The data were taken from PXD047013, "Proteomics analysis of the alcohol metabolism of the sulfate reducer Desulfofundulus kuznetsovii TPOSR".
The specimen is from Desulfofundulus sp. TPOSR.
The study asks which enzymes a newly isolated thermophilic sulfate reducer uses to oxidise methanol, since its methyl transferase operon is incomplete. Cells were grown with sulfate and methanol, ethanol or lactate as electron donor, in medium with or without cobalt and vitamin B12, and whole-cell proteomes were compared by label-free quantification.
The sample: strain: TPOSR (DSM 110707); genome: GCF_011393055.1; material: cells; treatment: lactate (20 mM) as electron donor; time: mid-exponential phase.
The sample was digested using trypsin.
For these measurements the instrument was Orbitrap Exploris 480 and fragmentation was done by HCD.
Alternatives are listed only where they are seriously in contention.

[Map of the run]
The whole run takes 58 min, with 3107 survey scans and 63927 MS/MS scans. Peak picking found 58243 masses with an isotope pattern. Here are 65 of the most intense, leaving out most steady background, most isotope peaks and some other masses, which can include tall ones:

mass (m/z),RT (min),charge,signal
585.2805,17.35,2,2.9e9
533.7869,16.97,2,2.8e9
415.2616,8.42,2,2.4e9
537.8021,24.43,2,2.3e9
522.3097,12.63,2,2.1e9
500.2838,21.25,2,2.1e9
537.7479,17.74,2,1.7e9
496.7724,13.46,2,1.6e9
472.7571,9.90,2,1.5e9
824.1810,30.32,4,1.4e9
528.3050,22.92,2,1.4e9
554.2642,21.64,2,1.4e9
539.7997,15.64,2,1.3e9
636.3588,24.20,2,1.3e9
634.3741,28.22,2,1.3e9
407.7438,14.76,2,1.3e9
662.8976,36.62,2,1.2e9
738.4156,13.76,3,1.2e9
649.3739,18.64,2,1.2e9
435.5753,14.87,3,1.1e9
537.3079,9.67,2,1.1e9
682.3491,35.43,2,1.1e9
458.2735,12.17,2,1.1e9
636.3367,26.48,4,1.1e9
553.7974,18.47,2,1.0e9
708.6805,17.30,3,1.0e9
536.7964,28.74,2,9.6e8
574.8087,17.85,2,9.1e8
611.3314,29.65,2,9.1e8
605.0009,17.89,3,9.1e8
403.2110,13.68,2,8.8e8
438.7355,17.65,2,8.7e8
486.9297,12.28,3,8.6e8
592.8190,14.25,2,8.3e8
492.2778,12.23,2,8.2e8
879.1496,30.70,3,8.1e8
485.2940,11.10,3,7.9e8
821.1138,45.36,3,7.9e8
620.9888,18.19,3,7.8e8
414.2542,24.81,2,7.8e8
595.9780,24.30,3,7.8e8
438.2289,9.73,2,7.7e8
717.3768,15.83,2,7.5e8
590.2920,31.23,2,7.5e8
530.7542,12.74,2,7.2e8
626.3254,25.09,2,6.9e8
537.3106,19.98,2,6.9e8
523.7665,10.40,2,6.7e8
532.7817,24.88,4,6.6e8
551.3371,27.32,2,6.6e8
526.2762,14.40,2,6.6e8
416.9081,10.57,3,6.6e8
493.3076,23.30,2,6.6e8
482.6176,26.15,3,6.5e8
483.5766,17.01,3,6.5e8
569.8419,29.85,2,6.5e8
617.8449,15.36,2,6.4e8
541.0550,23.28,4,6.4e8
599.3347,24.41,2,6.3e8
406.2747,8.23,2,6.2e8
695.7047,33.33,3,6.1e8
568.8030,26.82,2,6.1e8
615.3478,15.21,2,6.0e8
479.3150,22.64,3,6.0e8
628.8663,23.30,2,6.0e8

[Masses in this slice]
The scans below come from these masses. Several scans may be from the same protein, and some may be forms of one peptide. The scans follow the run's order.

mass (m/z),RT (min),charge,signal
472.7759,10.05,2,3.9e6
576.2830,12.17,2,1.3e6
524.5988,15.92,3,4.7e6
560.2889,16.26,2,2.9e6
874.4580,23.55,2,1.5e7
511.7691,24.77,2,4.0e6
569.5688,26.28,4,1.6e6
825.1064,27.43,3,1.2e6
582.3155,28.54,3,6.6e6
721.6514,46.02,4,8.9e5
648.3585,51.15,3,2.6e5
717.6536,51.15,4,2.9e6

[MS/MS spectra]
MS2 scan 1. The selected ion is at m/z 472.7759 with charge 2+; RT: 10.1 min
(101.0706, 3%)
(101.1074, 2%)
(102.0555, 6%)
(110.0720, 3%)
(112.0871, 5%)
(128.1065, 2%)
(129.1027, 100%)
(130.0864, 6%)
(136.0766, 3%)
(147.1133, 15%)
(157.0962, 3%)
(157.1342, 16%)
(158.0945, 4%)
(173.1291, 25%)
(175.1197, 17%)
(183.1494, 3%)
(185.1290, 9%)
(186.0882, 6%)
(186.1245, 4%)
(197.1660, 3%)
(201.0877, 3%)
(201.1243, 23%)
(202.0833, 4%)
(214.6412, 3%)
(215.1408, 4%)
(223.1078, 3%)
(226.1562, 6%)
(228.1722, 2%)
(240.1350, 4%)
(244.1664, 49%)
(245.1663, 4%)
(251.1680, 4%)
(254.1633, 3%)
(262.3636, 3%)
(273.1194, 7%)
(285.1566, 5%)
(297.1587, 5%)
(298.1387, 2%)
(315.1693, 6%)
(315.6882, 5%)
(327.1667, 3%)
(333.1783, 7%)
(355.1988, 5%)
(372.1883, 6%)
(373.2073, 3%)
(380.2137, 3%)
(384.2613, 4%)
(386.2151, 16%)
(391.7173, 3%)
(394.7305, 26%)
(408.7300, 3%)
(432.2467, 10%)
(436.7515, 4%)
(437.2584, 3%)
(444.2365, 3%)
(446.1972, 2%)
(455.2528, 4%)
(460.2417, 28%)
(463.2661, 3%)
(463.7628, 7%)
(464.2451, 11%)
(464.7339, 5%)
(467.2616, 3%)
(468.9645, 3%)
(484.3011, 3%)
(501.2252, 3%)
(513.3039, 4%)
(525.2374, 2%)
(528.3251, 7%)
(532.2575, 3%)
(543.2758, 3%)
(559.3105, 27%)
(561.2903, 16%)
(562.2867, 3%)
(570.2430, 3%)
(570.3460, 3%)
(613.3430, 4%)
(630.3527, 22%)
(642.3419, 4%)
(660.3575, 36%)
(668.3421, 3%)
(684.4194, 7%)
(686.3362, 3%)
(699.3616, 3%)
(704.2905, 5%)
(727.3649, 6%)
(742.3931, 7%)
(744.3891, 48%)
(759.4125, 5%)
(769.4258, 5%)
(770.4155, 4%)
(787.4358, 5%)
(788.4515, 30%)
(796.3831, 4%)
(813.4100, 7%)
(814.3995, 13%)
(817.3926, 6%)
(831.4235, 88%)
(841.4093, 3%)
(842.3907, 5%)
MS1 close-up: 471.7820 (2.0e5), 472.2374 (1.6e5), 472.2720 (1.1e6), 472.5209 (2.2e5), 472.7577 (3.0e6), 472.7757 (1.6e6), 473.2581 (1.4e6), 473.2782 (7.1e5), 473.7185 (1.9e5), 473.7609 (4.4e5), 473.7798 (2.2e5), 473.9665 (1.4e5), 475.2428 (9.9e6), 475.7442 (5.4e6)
Marked peaks: 147.1133 (y1 +K); 333.1783 (y3 +GE); 432.2467 (y4 +V); 561.2903 (y5 +E); 660.3575 (y6 +V); 788.4515 (y7 +K); 394.7305 (y7 2+); 157.0962 (b2 +GV); 384.2613 (b4 +KV); 513.3039 (b5 +E); 130.0864 (y1-NH3); 315.1693 (y3-H2O); 543.2758 (y5-H2O); 642.3419 (y6-H2O); 386.2151 (y7-NH3 2+); 129.1027 (a2); 101.1074 (imm K); 102.0555 (imm E)
Candidates, best first:
  GVKVEVGEK | confident, 99%
Protein: Uncharacterized conserved protein YloU, alkaline shock protein (Asp23) family (SAMN02745219_01777, A0A1M6GLP0, Desulfofundulus thermosubterraneus)
Another precursor seems to contribute: ISNAVSEPK/2 at m/z 472.76, with 201.1243 (b2); 244.1664 (y2); 373.2073 (y3); 460.2417 (y4); 559.3105 (y5); 744.3891 (y7); 831.4235 (y8)

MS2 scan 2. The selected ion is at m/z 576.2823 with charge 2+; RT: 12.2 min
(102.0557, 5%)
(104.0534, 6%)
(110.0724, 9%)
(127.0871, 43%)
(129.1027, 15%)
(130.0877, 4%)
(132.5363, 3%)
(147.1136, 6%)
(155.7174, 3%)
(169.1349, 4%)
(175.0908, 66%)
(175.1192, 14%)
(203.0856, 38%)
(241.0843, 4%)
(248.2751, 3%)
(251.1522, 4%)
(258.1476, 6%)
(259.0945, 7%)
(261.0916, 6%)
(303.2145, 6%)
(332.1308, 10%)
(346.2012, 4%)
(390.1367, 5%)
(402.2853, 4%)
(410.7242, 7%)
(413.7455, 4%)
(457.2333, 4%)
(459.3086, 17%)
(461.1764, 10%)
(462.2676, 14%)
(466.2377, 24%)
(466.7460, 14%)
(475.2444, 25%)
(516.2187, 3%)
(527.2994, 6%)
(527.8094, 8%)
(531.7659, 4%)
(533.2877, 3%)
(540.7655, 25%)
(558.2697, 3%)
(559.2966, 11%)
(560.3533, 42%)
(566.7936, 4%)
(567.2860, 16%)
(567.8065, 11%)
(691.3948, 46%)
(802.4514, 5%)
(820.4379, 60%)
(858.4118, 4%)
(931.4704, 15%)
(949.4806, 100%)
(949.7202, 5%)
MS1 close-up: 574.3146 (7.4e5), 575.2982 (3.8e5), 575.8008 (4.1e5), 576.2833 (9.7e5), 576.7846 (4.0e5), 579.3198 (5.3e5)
Marked peaks: 175.1192 (y1 +R); 303.2145 (y2 +K); 402.2853 (y3 +V); 459.3086 (y4 +G); 560.3533 (y5 +T); 691.3948 (y6 +M); 346.2012 (y6 2+); 820.4379 (y7 +E); 410.7242 (y7 2+); 949.4806 (y8 +E); 475.2444 (y8 2+); 540.7655 (y9 2+ +M); 203.0856 (b2 +AM); 332.1308 (b3 +E); 461.1764 (b4 +E); 931.4704 (y8-H2O); 466.2377 (y8-H2O 2+); 175.0908 (a2); 241.0843 (internal-EE-H2O); 258.1476 (internal-TGV); 259.0945 (internal-EE); 261.0916 (internal-ME); 390.1367 (internal-MEE); 102.0557 (imm E); 104.0534 (imm M)
Candidates, best first:
  AMEEMTGVKR | confident, 99%
Protein: PAS domain S-box-containing protein/diguanylate cyclase (GGDEF) domain-containing protein (SAMN02745219_03390, A0A1M6MBR5, Desulfofundulus thermosubterraneus)

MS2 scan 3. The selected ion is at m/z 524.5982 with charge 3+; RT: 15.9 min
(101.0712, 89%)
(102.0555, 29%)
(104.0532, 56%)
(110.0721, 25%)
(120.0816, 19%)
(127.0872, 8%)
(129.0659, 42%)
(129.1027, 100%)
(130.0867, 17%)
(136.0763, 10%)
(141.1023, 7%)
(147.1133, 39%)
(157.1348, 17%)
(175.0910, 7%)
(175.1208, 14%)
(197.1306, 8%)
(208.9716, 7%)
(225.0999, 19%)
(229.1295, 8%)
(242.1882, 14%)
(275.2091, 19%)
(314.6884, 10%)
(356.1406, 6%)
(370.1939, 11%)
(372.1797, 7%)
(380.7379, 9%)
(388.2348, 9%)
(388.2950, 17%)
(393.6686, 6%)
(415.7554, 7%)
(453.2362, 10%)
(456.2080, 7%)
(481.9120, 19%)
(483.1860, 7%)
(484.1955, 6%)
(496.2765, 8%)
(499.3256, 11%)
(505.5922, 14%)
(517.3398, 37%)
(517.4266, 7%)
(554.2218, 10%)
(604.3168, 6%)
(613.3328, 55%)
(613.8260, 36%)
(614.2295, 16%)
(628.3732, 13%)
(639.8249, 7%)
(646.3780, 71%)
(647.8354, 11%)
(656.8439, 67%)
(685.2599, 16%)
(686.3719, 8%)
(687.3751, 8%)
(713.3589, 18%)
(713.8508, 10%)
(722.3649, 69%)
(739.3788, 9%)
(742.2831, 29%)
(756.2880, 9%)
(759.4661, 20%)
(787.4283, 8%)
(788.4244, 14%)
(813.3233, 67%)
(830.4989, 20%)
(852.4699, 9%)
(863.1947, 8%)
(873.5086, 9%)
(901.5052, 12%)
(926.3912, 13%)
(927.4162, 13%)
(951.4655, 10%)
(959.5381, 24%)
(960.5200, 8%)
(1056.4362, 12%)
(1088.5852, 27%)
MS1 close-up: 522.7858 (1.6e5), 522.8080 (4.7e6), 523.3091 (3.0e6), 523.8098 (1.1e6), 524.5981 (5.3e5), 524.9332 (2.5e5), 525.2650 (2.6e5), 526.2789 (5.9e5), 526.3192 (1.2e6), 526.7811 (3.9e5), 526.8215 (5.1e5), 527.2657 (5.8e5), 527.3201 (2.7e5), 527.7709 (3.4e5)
Marked peaks: 147.1133 (y1 +K); 275.2091 (y2 +K); 388.2950 (y3 +L); 517.3398 (y4 +E); 646.3780 (y5 +E); 759.4661 (y6 +L); 830.4989 (y7 +A); 415.7554 (y7 2+); 959.5381 (y8 +E); 1088.5852 (y9 +E); 613.3328 (y10 2+ +H); 656.8439 (y11 2+ +S); 722.3649 (y12 2+ +M); 481.9120 (y12 3+); 505.5922 (y13 3+ +A); 129.0659 (b2 +GA); 484.1955 (b5 +MSH); 742.2831 (b7 +EE); 813.3233 (b8 +A); 926.3912 (b9 +L); 129.1027 (y1-H2O); 130.0867 (y1-NH3); 499.3256 (y4-H2O); 628.3732 (y5-H2O); 314.6884 (y5-H2O 2+); 604.3168 (y10-H2O 2+); 647.8354 (y11-H2O 2+); 713.3589 (y12-H2O 2+); 713.8508 (y12-NH3 2+); 101.0712 (a2); 456.2080 (a5); 225.0999 (internal-SH); 242.1882 (internal-LK); 356.1406 (internal-MSH); 372.1797 (internal-LEE); 483.1860 (internal-SHEE); 102.0555 (imm E); 104.0532 (imm M); 110.0721 (imm H)
Candidates, best first:
  GAMSHEEALEELKK | confident, 99%
Protein: PAS domain S-box-containing protein/diguanylate cyclase (GGDEF) domain-containing protein (SAMN02745219_03390, A0A1M6MBR5, Desulfofundulus thermosubterraneus)

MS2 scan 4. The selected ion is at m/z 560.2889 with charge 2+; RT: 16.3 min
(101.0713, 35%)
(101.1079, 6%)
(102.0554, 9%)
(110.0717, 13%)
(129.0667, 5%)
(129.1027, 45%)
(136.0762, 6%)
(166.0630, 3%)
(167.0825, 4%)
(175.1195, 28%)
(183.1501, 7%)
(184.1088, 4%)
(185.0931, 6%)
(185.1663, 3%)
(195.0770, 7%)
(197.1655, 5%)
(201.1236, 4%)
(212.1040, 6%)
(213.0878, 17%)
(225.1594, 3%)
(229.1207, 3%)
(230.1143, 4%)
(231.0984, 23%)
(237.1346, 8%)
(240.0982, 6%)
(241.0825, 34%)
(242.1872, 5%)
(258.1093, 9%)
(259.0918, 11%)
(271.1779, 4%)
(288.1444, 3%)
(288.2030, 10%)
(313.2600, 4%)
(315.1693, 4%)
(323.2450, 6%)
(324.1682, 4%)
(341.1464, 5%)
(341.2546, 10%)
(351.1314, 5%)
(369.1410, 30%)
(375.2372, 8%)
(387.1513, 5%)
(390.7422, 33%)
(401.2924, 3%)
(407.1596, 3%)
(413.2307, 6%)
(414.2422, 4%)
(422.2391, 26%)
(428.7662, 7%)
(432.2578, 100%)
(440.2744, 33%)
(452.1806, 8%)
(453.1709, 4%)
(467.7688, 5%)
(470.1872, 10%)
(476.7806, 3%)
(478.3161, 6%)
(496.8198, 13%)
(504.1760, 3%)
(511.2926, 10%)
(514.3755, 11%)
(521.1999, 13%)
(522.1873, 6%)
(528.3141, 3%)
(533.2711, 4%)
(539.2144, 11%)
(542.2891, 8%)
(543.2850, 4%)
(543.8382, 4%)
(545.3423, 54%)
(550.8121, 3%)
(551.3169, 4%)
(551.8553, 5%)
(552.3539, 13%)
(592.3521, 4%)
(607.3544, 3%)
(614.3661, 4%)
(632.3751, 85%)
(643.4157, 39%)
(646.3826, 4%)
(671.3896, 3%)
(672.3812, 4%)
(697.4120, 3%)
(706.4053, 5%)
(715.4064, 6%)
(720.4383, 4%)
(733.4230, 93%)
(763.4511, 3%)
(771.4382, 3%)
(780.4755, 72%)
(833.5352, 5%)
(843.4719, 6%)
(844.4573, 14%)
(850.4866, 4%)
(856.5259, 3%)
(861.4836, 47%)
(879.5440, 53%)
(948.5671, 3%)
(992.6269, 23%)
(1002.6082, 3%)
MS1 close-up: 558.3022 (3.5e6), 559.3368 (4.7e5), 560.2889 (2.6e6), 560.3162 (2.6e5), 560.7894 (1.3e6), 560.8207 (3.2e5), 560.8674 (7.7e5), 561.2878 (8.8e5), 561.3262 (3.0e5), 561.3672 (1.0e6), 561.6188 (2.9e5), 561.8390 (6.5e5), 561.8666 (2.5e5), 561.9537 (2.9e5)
Marked peaks: 175.1195 (y1 +R); 288.2030 (y2 +I); 375.2372 (y3 +S); 432.2578 (y4 +G); 545.3423 (y5 +L); 632.3751 (y6 +S); 733.4230 (y7 +T); 861.4836 (y8 +Q); 259.0918 (b2 +EE); 387.1513 (b3 +Q); 271.1779 (y2-NH3); 414.2422 (y4-H2O); 528.3141 (y5-NH3); 614.3661 (y6-H2O); 715.4064 (y7-H2O); 843.4719 (y8-H2O); 844.4573 (y8-NH3); 422.2391 (y8-H2O 2+); 241.0825 (b2-H2O); 369.1410 (b3-H2O); 470.1872 (b4-H2O); 102.0554 (a1); 231.0984 (a2); 201.1236 (internal-SL); 212.1040 (internal-QT-H2O); 230.1143 (internal-QT); 240.0982 (internal-EQ-H2O); 258.1093 (internal-EQ); 101.0713 (imm Q)
Candidates, best first:
  EEQTSLGSIR | confident, 99%
Protein: Uncharacterized conserved protein YloU, alkaline shock protein (Asp23) family (SAMN02745219_01777, A0A1M6GLP0, Desulfofundulus thermosubterraneus)

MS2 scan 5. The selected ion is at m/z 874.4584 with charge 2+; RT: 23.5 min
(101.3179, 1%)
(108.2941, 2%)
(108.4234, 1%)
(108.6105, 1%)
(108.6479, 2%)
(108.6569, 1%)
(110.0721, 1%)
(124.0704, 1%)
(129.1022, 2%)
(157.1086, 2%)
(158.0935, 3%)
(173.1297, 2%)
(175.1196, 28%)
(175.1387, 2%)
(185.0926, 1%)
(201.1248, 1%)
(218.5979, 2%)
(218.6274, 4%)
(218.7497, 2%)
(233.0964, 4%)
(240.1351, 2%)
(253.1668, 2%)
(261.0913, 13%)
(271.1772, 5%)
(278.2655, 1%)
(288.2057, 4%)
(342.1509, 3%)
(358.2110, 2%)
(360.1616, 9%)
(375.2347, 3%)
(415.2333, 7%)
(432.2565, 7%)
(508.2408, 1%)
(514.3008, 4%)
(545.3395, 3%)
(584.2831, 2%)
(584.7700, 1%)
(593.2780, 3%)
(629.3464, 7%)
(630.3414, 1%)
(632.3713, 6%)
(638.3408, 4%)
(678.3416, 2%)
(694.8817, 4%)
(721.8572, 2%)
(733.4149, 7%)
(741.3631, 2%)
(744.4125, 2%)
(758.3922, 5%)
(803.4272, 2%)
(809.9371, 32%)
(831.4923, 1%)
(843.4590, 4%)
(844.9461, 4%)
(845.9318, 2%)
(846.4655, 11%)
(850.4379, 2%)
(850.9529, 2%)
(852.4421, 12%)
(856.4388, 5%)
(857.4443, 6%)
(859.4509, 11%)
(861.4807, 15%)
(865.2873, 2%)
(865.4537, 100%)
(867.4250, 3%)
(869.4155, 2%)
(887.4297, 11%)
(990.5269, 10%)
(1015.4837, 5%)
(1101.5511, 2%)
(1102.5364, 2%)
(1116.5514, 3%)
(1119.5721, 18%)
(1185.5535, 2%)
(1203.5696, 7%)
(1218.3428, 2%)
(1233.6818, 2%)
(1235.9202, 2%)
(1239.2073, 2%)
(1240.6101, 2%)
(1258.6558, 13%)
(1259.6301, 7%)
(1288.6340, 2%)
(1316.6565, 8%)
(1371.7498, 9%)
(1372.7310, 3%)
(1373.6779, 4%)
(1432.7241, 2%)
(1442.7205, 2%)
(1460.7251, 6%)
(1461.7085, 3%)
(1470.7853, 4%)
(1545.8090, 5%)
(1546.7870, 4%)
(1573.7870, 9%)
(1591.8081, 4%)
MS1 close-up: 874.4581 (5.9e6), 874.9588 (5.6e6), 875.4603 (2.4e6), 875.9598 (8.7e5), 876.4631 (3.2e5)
Relative to scan 4, the neutral mass is about 628.34 Da heavier. Shared peaks include scan 4's y1, y2, y3, y4, y5, y6, y7 and y8. Shifted by that mass: that scan's b2 to 887.4297 (b7 here), b3 to 1015.4837 (b8 here).
Marked peaks: 175.1196 (y1 +R); 288.2057 (y2 +I); 375.2347 (y3 +S); 432.2565 (y4 +G); 545.3395 (y5 +L); 632.3713 (y6 +S); 733.4149 (y7 +T); 861.4807 (y8 +Q); 990.5269 (y9 +E); 1119.5721 (y10 +E); 638.3408 (y11 2+ +R); 694.8817 (y12 2+ +I); 744.4125 (y13 2+ +V); 809.9371 (y14 2+ +M); 261.0913 (b2 +EM); 360.1616 (b3 +V); 629.3464 (b5 +IR); 758.3922 (b6 +E); 887.4297 (b7 +E); 1015.4837 (b8 +Q); 508.2408 (b8 2+); 1116.5514 (b9 +T); 1203.5696 (b10 +S); 1316.6565 (b11 +L); 1373.6779 (b12 +G); 1460.7251 (b13 +S); 1573.7870 (b14 +I); 157.1086 (y1-H2O); 158.0935 (y1-NH3); 271.1772 (y2-NH3); 358.2110 (y3-NH3); 415.2333 (y4-NH3); 843.4590 (y8-H2O); 1101.5511 (y10-H2O); 1102.5364 (y10-NH3); 1258.6558 (y11-NH3); 1371.7498 (y12-NH3); 1470.7853 (y13-NH3); 342.1509 (b3-H2O); 741.3631 (b6-NH3); 869.4155 (b7-H2O); 1185.5535 (b10-H2O); 593.2780 (b10-H2O 2+); 678.3416 (b12-H2O 2+); 1442.7205 (b13-H2O); 721.8572 (b13-H2O 2+); 233.0964 (a2); 1432.7241 (a13); 1545.8090 (a14); 865.4537 (p-H2O 2+); 173.1297 (internal-SL-CO); 201.1248 (internal-SL)
Candidates, best first:
  EMVIREEQTSLGSIR | confident, 99%
Protein: Uncharacterized conserved protein YloU, alkaline shock protein (Asp23) family (SAMN02745219_01777, A0A1M6GLP0, Desulfofundulus thermosubterraneus)

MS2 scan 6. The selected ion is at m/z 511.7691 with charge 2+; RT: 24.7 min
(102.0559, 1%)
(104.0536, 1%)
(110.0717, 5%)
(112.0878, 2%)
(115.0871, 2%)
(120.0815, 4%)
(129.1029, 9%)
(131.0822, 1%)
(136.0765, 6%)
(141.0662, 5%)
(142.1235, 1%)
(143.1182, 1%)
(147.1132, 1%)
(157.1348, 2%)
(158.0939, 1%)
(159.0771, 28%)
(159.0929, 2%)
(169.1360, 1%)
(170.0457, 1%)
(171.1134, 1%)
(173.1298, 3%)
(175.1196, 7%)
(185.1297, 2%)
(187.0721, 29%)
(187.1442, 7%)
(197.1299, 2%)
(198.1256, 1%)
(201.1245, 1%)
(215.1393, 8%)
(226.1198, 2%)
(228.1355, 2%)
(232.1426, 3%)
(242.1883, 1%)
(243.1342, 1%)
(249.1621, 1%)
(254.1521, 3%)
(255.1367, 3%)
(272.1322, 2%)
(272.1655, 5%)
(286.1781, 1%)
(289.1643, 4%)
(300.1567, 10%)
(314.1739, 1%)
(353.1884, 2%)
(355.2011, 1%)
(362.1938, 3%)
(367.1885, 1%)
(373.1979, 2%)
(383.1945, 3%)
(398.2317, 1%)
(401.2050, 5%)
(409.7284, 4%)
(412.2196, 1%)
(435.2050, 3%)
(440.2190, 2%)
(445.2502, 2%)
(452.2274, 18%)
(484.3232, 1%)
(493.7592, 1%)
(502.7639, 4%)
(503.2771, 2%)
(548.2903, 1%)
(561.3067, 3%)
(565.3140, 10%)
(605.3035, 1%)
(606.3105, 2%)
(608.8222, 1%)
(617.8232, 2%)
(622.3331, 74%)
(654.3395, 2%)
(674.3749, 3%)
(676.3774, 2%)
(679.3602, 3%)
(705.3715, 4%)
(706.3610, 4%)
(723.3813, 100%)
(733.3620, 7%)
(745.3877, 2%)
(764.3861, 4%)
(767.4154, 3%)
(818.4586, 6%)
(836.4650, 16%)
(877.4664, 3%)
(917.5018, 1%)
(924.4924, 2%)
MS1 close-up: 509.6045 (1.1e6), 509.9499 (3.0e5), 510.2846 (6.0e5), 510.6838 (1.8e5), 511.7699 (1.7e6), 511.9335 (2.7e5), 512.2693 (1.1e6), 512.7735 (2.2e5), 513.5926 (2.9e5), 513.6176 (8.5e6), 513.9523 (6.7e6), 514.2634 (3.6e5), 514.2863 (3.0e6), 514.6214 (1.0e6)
Marked peaks: 175.1196 (y1 +R); 289.1643 (y2 +N); 452.2274 (y3 +Y); 565.3140 (y4 +L); 622.3331 (y5 +G); 723.3813 (y6 +T); 362.1938 (y6 2+); 836.4650 (y7 +L); 187.0721 (b2 +DA); 300.1567 (b3 +L); 401.2050 (b4 +T); 158.0939 (y1-NH3); 435.2050 (y3-NH3); 548.2903 (y4-NH3); 605.3035 (y5-NH3); 705.3715 (y6-H2O); 706.3610 (y6-NH3); 353.1884 (y6-H2O 2+); 818.4586 (y7-H2O); 409.7284 (y7-H2O 2+); 445.2502 (y8-H2O 2+); 383.1945 (b4-H2O); 440.2190 (b5-H2O); 159.0771 (a2); 502.7639 (p-H2O 2+); 143.1182 (internal-GL-CO); 157.1348 (internal-AL-CO); 171.1134 (internal-GL); 185.1297 (internal-AL); 187.1442 (internal-LT-CO); 197.1299 (internal-LT-H2O); 215.1393 (internal-LT); 286.1781 (internal-ALT); 112.0878 (imm R-NH3); 136.0765 (imm Y)
Candidates, best first:
  DALTGLYNR | confident, 99%
Protein: PAS domain S-box-containing protein/diguanylate cyclase (GGDEF) domain-containing protein (SAMN02745219_03390, A0A1M6MBR5, Desulfofundulus thermosubterraneus)

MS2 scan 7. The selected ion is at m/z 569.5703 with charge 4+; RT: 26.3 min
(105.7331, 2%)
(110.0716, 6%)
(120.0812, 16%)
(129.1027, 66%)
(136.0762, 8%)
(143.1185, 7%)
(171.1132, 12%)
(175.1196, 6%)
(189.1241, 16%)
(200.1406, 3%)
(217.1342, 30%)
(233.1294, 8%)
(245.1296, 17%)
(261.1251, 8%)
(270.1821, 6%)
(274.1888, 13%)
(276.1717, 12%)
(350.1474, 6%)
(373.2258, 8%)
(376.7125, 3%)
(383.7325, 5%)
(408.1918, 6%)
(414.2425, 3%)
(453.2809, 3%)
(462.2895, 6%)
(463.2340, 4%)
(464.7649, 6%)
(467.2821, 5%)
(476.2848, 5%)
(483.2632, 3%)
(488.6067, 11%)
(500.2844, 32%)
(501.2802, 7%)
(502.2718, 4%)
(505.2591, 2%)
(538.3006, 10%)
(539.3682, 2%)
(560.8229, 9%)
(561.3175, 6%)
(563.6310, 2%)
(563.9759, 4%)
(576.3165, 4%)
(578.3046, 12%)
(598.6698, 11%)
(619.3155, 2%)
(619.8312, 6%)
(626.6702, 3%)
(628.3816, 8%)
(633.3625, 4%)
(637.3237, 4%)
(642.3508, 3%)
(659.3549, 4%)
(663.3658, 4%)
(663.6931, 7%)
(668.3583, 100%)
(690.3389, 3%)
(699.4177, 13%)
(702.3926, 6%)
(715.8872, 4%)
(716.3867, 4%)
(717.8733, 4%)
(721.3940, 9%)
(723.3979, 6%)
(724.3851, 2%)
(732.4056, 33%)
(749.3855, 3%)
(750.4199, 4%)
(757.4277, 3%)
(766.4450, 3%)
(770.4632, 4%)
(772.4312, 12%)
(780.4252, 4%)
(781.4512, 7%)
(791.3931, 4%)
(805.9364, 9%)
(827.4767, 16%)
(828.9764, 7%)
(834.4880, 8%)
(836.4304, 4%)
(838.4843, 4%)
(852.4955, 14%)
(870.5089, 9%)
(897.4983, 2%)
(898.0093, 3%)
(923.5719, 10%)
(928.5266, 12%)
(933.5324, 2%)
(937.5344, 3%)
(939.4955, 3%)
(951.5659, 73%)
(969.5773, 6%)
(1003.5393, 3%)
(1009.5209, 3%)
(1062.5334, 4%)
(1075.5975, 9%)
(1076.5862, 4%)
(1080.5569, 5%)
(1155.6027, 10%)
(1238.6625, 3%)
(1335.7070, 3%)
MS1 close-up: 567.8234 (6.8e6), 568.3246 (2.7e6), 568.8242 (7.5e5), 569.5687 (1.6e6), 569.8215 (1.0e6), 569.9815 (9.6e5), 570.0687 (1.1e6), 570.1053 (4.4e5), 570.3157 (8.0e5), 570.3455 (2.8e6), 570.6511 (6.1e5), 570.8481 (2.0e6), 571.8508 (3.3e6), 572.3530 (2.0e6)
Marked peaks: 690.3389 (y5); 791.3931 (y6 +T); 1155.6027 (y10); 578.3046 (y10 2+); 642.3508 (y11 2+ +K); 715.8872 (y12 2+ +F); 772.4312 (y13 2+ +L); 828.9764 (y14 2+ +I); 897.4983 (y15 2+ +H); 598.6698 (y15 3+); 1003.5393 (y17 2+ +PD); 502.2718 (y17 4+); 702.3926 (y18 3+ +V); 721.3940 (y19 3+ +G); 171.1132 (b2 +LG); 270.1821 (b3 +V); 619.3155 (b6 +PDH); 732.4056 (b7 +I); 560.8229 (b10 2+ +LFK); 129.1027 (y1-H2O); 414.2425 (y3-H2O); 827.4767 (b8-H2O); 143.1185 (a2); 350.1474 (internal-PDH); 373.2258 (internal-FKP); 463.2340 (internal-PDHI); 576.3165 (internal-PDHIL); 110.0716 (imm H); 120.0812 (imm F); 716.3867 (y12 2+ isotope)
Candidates, best first:
  LGVPDHILFKPGPLTEEERK | confident, 99%
Protein: PAS domain S-box-containing protein/diguanylate cyclase (GGDEF) domain-containing protein (SAMN02745219_03390, A0A1M6MBR5, Desulfofundulus thermosubterraneus)

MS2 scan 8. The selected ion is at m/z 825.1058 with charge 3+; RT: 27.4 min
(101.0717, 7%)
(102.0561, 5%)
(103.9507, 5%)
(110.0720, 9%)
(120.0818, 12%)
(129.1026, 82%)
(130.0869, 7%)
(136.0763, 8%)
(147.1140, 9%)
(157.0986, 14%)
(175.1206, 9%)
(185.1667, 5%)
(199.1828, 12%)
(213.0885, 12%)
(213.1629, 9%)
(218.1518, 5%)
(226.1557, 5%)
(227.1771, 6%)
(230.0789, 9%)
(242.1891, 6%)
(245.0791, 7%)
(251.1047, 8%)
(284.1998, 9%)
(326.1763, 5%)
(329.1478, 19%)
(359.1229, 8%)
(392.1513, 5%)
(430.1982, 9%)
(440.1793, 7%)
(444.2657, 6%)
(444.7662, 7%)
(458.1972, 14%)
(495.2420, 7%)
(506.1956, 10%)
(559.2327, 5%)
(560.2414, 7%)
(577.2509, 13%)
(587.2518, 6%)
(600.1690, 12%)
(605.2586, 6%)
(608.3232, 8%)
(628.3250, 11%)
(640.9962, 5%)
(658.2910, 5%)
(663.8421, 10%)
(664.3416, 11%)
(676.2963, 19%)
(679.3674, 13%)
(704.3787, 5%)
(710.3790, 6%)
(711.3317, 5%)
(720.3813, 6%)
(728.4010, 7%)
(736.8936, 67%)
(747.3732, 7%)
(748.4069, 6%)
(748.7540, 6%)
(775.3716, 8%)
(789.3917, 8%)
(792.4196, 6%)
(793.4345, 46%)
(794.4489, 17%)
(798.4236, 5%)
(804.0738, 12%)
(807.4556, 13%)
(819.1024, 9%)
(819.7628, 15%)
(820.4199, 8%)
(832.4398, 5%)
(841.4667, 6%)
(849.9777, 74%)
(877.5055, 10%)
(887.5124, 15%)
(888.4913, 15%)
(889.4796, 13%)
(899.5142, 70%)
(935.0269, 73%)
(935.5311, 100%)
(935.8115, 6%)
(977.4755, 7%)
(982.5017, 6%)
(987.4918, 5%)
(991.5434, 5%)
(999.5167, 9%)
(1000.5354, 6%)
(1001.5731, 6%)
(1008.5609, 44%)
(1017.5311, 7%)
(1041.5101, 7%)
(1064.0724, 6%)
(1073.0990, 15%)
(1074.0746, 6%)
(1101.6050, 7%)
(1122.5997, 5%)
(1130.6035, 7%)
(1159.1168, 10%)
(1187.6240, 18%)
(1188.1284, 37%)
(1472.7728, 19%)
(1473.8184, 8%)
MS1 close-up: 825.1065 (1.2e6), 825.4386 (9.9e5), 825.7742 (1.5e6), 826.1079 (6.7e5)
Marked peaks: 147.1140 (y1 +K); 218.1518 (y2 +A); 1472.7728 (y13); 736.8936 (y13 2+); 793.4345 (y14 2+ +L); 849.9777 (y15 2+ +I); 899.5142 (y16 2+ +V); 935.0269 (y17 2+ +A); 1008.5609 (y18 2+ +F); 1073.0990 (y19 2+ +E); 1130.6035 (y20 2+ +D); 1159.1168 (y21 2+ +G); 1187.6240 (y22 2+ +G); 157.0986 (b2 +VG); 329.1478 (b4 +GD); 458.1972 (b5 +E); 605.2586 (b6 +F); 676.2963 (b7 +A); 775.3716 (b8 +V); 130.0869 (y1-NH3); 628.3250 (y6-H2O); 679.3674 (y12-H2O 2+); 841.4667 (y15-NH3 2+); 1064.0724 (y19-H2O 2+); 440.1793 (b5-H2O); 587.2518 (b6-H2O); 658.2910 (b7-H2O); 129.1026 (a2); 430.1982 (a5); 747.3732 (a8); 819.1024 (p-H2O 3+); 185.1667 (internal-VI-CO); 199.1828 (internal-IL-CO); 213.1629 (internal-VI); 227.1771 (internal-IL); 230.0789 (internal-GGD); 245.0791 (internal-DE); 284.1998 (internal-AVI); 359.1229 (internal-GGDE); 101.0717 (imm Q); 102.0561 (imm E); 120.0818 (imm F); 935.5311 (y17 2+ isotope); 1188.1284 (y22 2+ isotope)
Candidates, best first:
  VGGDEFAVILPQTDRKTAEEVAK | confident, 99%
Protein: PAS domain S-box-containing protein/diguanylate cyclase (GGDEF) domain-containing protein (SAMN02745219_03390, A0A1M6MBR5, Desulfofundulus thermosubterraneus)

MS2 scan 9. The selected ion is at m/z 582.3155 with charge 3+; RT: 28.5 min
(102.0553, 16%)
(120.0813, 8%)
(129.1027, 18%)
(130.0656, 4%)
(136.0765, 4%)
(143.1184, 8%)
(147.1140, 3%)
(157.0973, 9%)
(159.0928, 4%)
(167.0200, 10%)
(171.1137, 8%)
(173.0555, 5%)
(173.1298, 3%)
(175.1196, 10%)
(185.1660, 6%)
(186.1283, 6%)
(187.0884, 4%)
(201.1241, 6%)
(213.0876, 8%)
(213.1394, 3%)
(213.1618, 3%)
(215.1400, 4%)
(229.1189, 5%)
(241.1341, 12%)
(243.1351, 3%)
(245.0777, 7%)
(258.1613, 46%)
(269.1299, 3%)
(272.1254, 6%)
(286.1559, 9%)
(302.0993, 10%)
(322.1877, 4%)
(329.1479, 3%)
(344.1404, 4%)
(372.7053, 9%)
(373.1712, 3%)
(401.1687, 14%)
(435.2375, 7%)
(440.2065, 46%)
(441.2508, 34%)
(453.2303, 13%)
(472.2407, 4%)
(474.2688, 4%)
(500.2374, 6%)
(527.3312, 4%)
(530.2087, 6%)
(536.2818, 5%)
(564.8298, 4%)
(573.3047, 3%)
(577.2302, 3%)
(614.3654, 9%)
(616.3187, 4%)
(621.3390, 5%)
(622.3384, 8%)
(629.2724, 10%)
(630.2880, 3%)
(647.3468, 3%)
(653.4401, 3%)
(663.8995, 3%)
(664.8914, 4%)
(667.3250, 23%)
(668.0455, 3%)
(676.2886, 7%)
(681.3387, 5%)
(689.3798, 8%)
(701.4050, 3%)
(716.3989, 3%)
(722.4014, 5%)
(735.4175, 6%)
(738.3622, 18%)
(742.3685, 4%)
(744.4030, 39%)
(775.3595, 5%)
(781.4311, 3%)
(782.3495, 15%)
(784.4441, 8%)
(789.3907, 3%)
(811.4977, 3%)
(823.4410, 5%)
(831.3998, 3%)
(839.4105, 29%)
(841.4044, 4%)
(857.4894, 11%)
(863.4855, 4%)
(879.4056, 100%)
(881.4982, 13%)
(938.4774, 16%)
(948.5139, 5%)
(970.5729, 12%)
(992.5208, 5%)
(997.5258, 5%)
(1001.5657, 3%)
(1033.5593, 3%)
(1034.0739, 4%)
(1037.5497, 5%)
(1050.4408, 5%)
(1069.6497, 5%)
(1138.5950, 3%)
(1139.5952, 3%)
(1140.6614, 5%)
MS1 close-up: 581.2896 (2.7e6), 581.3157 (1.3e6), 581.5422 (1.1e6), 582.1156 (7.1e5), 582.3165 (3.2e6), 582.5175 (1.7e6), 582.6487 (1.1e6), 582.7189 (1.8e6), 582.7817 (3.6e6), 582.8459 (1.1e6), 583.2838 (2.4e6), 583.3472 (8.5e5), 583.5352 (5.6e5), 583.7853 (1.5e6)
Compared with scan 8, the neutral mass is about 728.37 Da lighter. Shared peaks include that scan's b2, b4, b7, b8 and y1. Shifted by that mass, divided by the ion's charge: that scan's y13 to 744.4030 (y6 here), y13 2+ to 372.7053 (y6 2+ here), y22 2+ to 823.4410 (y15 2+ here).
Marked peaks: 147.1140 (y1 +K); 647.3468 (y5); 744.4030 (y6 +P); 372.7053 (y6 2+); 857.4894 (y7 +L); 970.5729 (y8 +I); 1069.6497 (y9 +V); 1140.6614 (y10 +A); 823.4410 (y15 2+); 157.0973 (b2 +VG); 329.1479 (b4 +GD); 676.2886 (b7 +EFA); 775.3595 (b8 +V); 129.1027 (a2); 102.0553 (imm E); 120.0813 (imm F)
Candidates, best first:
  VGGDEFAVILPQTDRK | confident, 99%
Protein: PAS domain S-box-containing protein/diguanylate cyclase (GGDEF) domain-containing protein (SAMN02745219_03390, A0A1M6MBR5, Desulfofundulus thermosubterraneus)

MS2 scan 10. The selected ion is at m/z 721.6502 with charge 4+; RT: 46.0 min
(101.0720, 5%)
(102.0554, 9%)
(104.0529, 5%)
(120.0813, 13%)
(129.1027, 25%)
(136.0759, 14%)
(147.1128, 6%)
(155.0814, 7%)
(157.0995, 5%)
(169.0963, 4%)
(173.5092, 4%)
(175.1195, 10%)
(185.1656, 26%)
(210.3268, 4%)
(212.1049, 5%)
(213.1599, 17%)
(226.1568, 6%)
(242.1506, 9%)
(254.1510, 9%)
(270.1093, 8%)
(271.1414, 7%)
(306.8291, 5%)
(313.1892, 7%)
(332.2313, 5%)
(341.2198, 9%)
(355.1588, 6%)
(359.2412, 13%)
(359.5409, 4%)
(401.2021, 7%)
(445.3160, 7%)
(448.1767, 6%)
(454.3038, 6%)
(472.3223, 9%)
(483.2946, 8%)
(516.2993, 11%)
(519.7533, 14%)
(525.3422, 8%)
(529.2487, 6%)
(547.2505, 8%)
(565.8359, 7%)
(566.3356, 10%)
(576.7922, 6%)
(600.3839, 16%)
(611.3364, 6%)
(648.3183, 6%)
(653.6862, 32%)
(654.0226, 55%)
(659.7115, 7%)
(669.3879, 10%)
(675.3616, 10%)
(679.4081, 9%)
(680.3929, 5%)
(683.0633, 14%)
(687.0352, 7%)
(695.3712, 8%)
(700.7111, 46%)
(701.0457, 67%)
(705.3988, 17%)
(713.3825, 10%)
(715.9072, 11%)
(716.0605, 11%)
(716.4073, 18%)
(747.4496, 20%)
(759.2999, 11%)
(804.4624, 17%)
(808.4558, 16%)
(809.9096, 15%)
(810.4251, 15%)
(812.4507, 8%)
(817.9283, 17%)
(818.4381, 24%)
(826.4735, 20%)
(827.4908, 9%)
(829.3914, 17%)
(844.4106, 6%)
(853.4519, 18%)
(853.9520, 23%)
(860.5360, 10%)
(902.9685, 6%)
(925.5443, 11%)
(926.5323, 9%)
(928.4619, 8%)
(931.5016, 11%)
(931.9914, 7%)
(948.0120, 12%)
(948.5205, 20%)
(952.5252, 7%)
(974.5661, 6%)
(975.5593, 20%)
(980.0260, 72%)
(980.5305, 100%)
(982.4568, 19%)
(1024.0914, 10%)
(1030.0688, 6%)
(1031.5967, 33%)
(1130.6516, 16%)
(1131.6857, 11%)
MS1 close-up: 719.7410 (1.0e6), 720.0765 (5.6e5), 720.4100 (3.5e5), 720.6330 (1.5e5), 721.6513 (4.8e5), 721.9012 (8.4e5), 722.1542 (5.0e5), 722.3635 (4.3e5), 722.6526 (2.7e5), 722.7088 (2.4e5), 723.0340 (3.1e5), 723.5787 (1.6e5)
Marked peaks: 147.1128 (y1 +K); 332.2313 (y3 +GK); 445.3160 (y4 +L); 705.3988 (y6 +EM); 804.4624 (y7 +V); 974.5661 (y9 +GI); 1031.5967 (y10 +G); 516.2993 (y10 2+); 1130.6516 (y11 +V); 565.8359 (y11 2+); 715.9072 (y15 2+); 817.9283 (y17 2+ +GM(ox)); 853.4519 (y18 2+ +A); 931.5016 (y20 2+ +GV); 980.0260 (y21 2+ +P); 653.6862 (y21 3+); 213.1599 (b2 +VI); 341.2198 (b4 +AG); 454.3038 (b5 +L); 525.3422 (b6 +A); 826.4735 (b9 +ATE); 925.5443 (b10 +V); 129.1027 (y1-H2O); 679.4081 (b8-H2O); 808.4558 (b9-H2O); 185.1656 (a2); 242.1506 (internal-IAG); 254.1510 (internal-VPG); 313.1892 (internal-AGLA); 401.2021 (internal-ATEV); 529.2487 (internal-PGVAGM(ox)); 102.0554 (imm E); 104.0529 (imm M); 654.0226 (y21 3+ isotope); 716.4073 (y15 2+ isotope); 853.9520 (y18 2+ isotope); 980.5305 (y21 2+ isotope)
Candidates, best first:
  VIAGLAATEVPGVAGM(ox)SGGVVGGIVEMLGKK | confident, 99%
Protein: Uncharacterized conserved protein YloU, alkaline shock protein (Asp23) family (SAMN02745219_01777, A0A1M6GLP0, Desulfofundulus thermosubterraneus)

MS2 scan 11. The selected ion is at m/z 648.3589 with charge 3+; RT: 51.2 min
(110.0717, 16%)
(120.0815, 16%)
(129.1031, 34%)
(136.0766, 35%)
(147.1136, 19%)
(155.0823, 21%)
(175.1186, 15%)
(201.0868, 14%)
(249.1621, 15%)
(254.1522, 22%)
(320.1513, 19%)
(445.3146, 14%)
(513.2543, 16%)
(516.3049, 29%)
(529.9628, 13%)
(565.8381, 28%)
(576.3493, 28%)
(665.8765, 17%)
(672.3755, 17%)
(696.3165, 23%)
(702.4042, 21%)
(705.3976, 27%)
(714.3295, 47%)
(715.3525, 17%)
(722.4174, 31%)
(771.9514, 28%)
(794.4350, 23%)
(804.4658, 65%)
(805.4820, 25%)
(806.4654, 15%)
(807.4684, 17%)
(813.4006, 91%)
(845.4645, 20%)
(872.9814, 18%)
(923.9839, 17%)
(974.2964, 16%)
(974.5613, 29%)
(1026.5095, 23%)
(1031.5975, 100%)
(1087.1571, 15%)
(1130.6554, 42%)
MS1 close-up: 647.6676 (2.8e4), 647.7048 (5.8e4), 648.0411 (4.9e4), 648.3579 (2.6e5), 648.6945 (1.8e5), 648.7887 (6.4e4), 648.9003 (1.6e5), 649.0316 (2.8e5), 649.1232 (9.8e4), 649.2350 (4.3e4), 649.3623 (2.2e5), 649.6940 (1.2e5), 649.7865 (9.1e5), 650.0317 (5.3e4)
Against scan 10, this peptide measures about 940.52 Da lighter. Recurring here: scan 10's y4, y6, y7, y9, y10, y10 2+, y11 and y11 2+.
Marked peaks: 147.1136 (y1 +K); 445.3146 (y4 +LGK); 576.3493 (y5 +M); 705.3976 (y6 +E); 804.4658 (y7 +V); 974.5613 (y9 +GI); 1031.5975 (y10 +G); 516.3049 (y10 2+); 1130.6554 (y11 +V); 565.8381 (y11 2+); 845.4645 (y18 2+); 155.0823 (b2 +PG); 254.1522 (b3 +V); 513.2543 (b6 +AGM); 714.3295 (b9 +SGG); 813.4006 (b10 +V); 1026.5095 (b13 +VGG); 129.1031 (y1-H2O); 696.3165 (b9-H2O)
Candidates, best first:
  PGVAGMSGGVVGGIVEMLGKK | confident, 99%
Protein: Uncharacterized conserved protein YloU, alkaline shock protein (Asp23) family (SAMN02745219_01777, A0A1M6GLP0, Desulfofundulus thermosubterraneus)

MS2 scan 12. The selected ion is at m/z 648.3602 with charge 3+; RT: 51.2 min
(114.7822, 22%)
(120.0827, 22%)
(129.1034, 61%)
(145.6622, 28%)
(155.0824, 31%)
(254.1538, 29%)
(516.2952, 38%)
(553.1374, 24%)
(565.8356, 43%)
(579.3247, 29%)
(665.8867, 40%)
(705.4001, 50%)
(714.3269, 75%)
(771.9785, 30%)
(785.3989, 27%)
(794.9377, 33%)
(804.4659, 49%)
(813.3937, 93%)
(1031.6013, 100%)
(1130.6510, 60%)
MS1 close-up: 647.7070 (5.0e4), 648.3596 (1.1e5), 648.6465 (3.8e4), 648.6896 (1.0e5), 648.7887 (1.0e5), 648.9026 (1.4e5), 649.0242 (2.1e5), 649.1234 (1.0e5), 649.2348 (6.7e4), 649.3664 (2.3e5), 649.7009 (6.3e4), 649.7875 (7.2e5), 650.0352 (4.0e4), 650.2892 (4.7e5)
Same precursor as scan 11 and at about the same time. Recurring here: scan 11's b9, b10, y6, y7, y10, y10 2+, y11 and y11 2+.
Marked peaks: 705.4001 (y6); 804.4659 (y7 +V); 1031.6013 (y10 +GGI); 516.2952 (y10 2+); 1130.6510 (y11 +V); 565.8356 (y11 2+); 155.0824 (b2 +PG); 254.1538 (b3 +V); 714.3269 (b9); 813.3937 (b10 +V); 129.1034 (y1-H2O); 785.3989 (a10)
Candidates, best first:
  PGVAGMSGGVVGGIVEMLGKK | fairly confident, 90%
Protein: Uncharacterized conserved protein YloU, alkaline shock protein (Asp23) family (SAMN02745219_01777, A0A1M6GLP0, Desulfofundulus thermosubterraneus)

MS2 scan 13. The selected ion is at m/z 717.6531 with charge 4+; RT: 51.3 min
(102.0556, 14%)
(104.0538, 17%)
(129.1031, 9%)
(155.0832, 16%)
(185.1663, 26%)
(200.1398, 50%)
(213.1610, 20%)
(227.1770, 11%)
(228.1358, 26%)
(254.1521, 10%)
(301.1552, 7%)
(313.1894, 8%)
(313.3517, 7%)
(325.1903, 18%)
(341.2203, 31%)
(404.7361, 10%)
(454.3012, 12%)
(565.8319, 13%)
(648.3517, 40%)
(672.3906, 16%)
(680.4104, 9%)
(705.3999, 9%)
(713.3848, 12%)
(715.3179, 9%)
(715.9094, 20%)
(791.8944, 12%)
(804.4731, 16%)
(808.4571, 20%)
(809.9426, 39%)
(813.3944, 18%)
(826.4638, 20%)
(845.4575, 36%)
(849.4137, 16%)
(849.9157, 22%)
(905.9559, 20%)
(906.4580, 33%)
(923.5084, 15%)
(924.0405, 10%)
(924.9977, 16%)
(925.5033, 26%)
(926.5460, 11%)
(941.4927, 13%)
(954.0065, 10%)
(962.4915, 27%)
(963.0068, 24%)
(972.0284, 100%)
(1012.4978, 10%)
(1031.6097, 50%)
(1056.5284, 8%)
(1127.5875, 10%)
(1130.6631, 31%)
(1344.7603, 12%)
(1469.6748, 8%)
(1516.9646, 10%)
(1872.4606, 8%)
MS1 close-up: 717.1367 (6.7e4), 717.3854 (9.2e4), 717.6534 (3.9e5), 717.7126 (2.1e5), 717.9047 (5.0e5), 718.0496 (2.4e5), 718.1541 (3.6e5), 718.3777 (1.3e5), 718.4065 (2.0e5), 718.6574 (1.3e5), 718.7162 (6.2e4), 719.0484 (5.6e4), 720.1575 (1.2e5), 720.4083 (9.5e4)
Relative to scan 10, the neutral mass is about 15.99 Da lighter. Shared peaks include scan 10's b5, b9, y6, y7, y10, y11, y11 2+ and y15 2+. Shifted by that mass, divided by the ion's charge: that scan's y17 2+ to 809.9426, y18 2+ to 845.4575, y20 2+ to 923.5084, y21 2+ to 972.0284, y21 3+ to 648.3517.
Marked peaks: 705.3999 (y6); 804.4731 (y7 +V); 1031.6097 (y10 +GGI); 1130.6631 (y11 +V); 565.8319 (y11 2+); 672.3906 (y14 2+ +GGV); 715.9094 (y15 2+ +S); 809.9426 (y17 2+ +GM); 845.4575 (y18 2+ +A); 923.5084 (y20 2+ +GV); 972.0284 (y21 2+ +P); 648.3517 (y21 3+); 213.1610 (b2 +VI); 341.2203 (b4 +AG); 454.3012 (b5 +L); 826.4638 (b9); 129.1031 (y1-H2O); 963.0068 (y21-H2O 2+); 1127.5875 (y24-H2O 2+); 808.4571 (b9-H2O); 185.1663 (a2); 713.3848 (p-NH3 4+); 155.0832 (internal-PG); 228.1358 (internal-GVA); 254.1521 (internal-VPG); 313.1894 (internal-AGLA); 325.1903 (internal-PGVA); 102.0556 (imm E); 104.0538 (imm M)
Candidates, best first:
  VIAGLAATEVPGVAGMSGGVVGGIVEMLGKK | fairly confident, 90%
Protein: Uncharacterized conserved protein YloU, alkaline shock protein (Asp23) family (SAMN02745219_01777, A0A1M6GLP0, Desulfofundulus thermosubterraneus)

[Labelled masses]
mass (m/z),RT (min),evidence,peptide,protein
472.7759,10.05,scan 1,GVKVEVGEK,"Uncharacterized conserved protein YloU, alkaline shock protein (Asp23) family (A0A1M6GLP0)"
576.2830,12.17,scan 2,AMEEMTGVKR,PAS domain S-box-containing protein/diguanylate cyclase (GGDEF) domain-containing protein (A0A1M6MBR5)
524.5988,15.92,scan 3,GAMSHEEALEELKK,PAS domain S-box-containing protein/diguanylate cyclase (GGDEF) domain-containing protein (A0A1M6MBR5)
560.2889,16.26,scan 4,EEQTSLGSIR,"Uncharacterized conserved protein YloU, alkaline shock protein (Asp23) family (A0A1M6GLP0)"
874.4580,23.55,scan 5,EMVIREEQTSLGSIR,"Uncharacterized conserved protein YloU, alkaline shock protein (Asp23) family (A0A1M6GLP0)"
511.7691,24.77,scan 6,DALTGLYNR,PAS domain S-box-containing protein/diguanylate cyclase (GGDEF) domain-containing protein (A0A1M6MBR5)
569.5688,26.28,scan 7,LGVPDHILFKPGPLTEEERK,PAS domain S-box-containing protein/diguanylate cyclase (GGDEF) domain-containing protein (A0A1M6MBR5)
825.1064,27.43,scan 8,VGGDEFAVILPQTDRKTAEEVAK,PAS domain S-box-containing protein/diguanylate cyclase (GGDEF) domain-containing protein (A0A1M6MBR5)
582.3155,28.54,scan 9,VGGDEFAVILPQTDRK,PAS domain S-box-containing protein/diguanylate cyclase (GGDEF) domain-containing protein (A0A1M6MBR5)
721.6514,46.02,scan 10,VIAGLAATEVPGVAGM(ox)SGGVVGGIVEMLGKK,"Uncharacterized conserved protein YloU, alkaline shock protein (Asp23) family (A0A1M6GLP0)"
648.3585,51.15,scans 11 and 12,PGVAGMSGGVVGGIVEMLGKK,"Uncharacterized conserved protein YloU, alkaline shock protein (Asp23) family (A0A1M6GLP0)"
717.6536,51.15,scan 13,VIAGLAATEVPGVAGMSGGVVGGIVEMLGKK,"Uncharacterized conserved protein YloU, alkaline shock protein (Asp23) family (A0A1M6GLP0)"

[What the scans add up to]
- Scans 1, 4, 5, 10, 11, 12 and 13: 5 peptides of Uncharacterized conserved protein YloU, alkaline shock protein (Asp23) family (SAMN02745219_01777, A0A1M6GLP0, Desulfofundulus thermosubterraneus). These scans cover residues 13-27, 35-65 and 70-78 of its 141 residues.
- Scans 2, 3, 6, 7, 8 and 9: 6 peptides of PAS domain S-box-containing protein/diguanylate cyclase (GGDEF) domain-containing protein (SAMN02745219_03390, A0A1M6MBR5, Desulfofundulus thermosubterraneus). These scans cover residues 77-86, 192-200, 264-286, 398-417 and 488-501 of its 531 residues.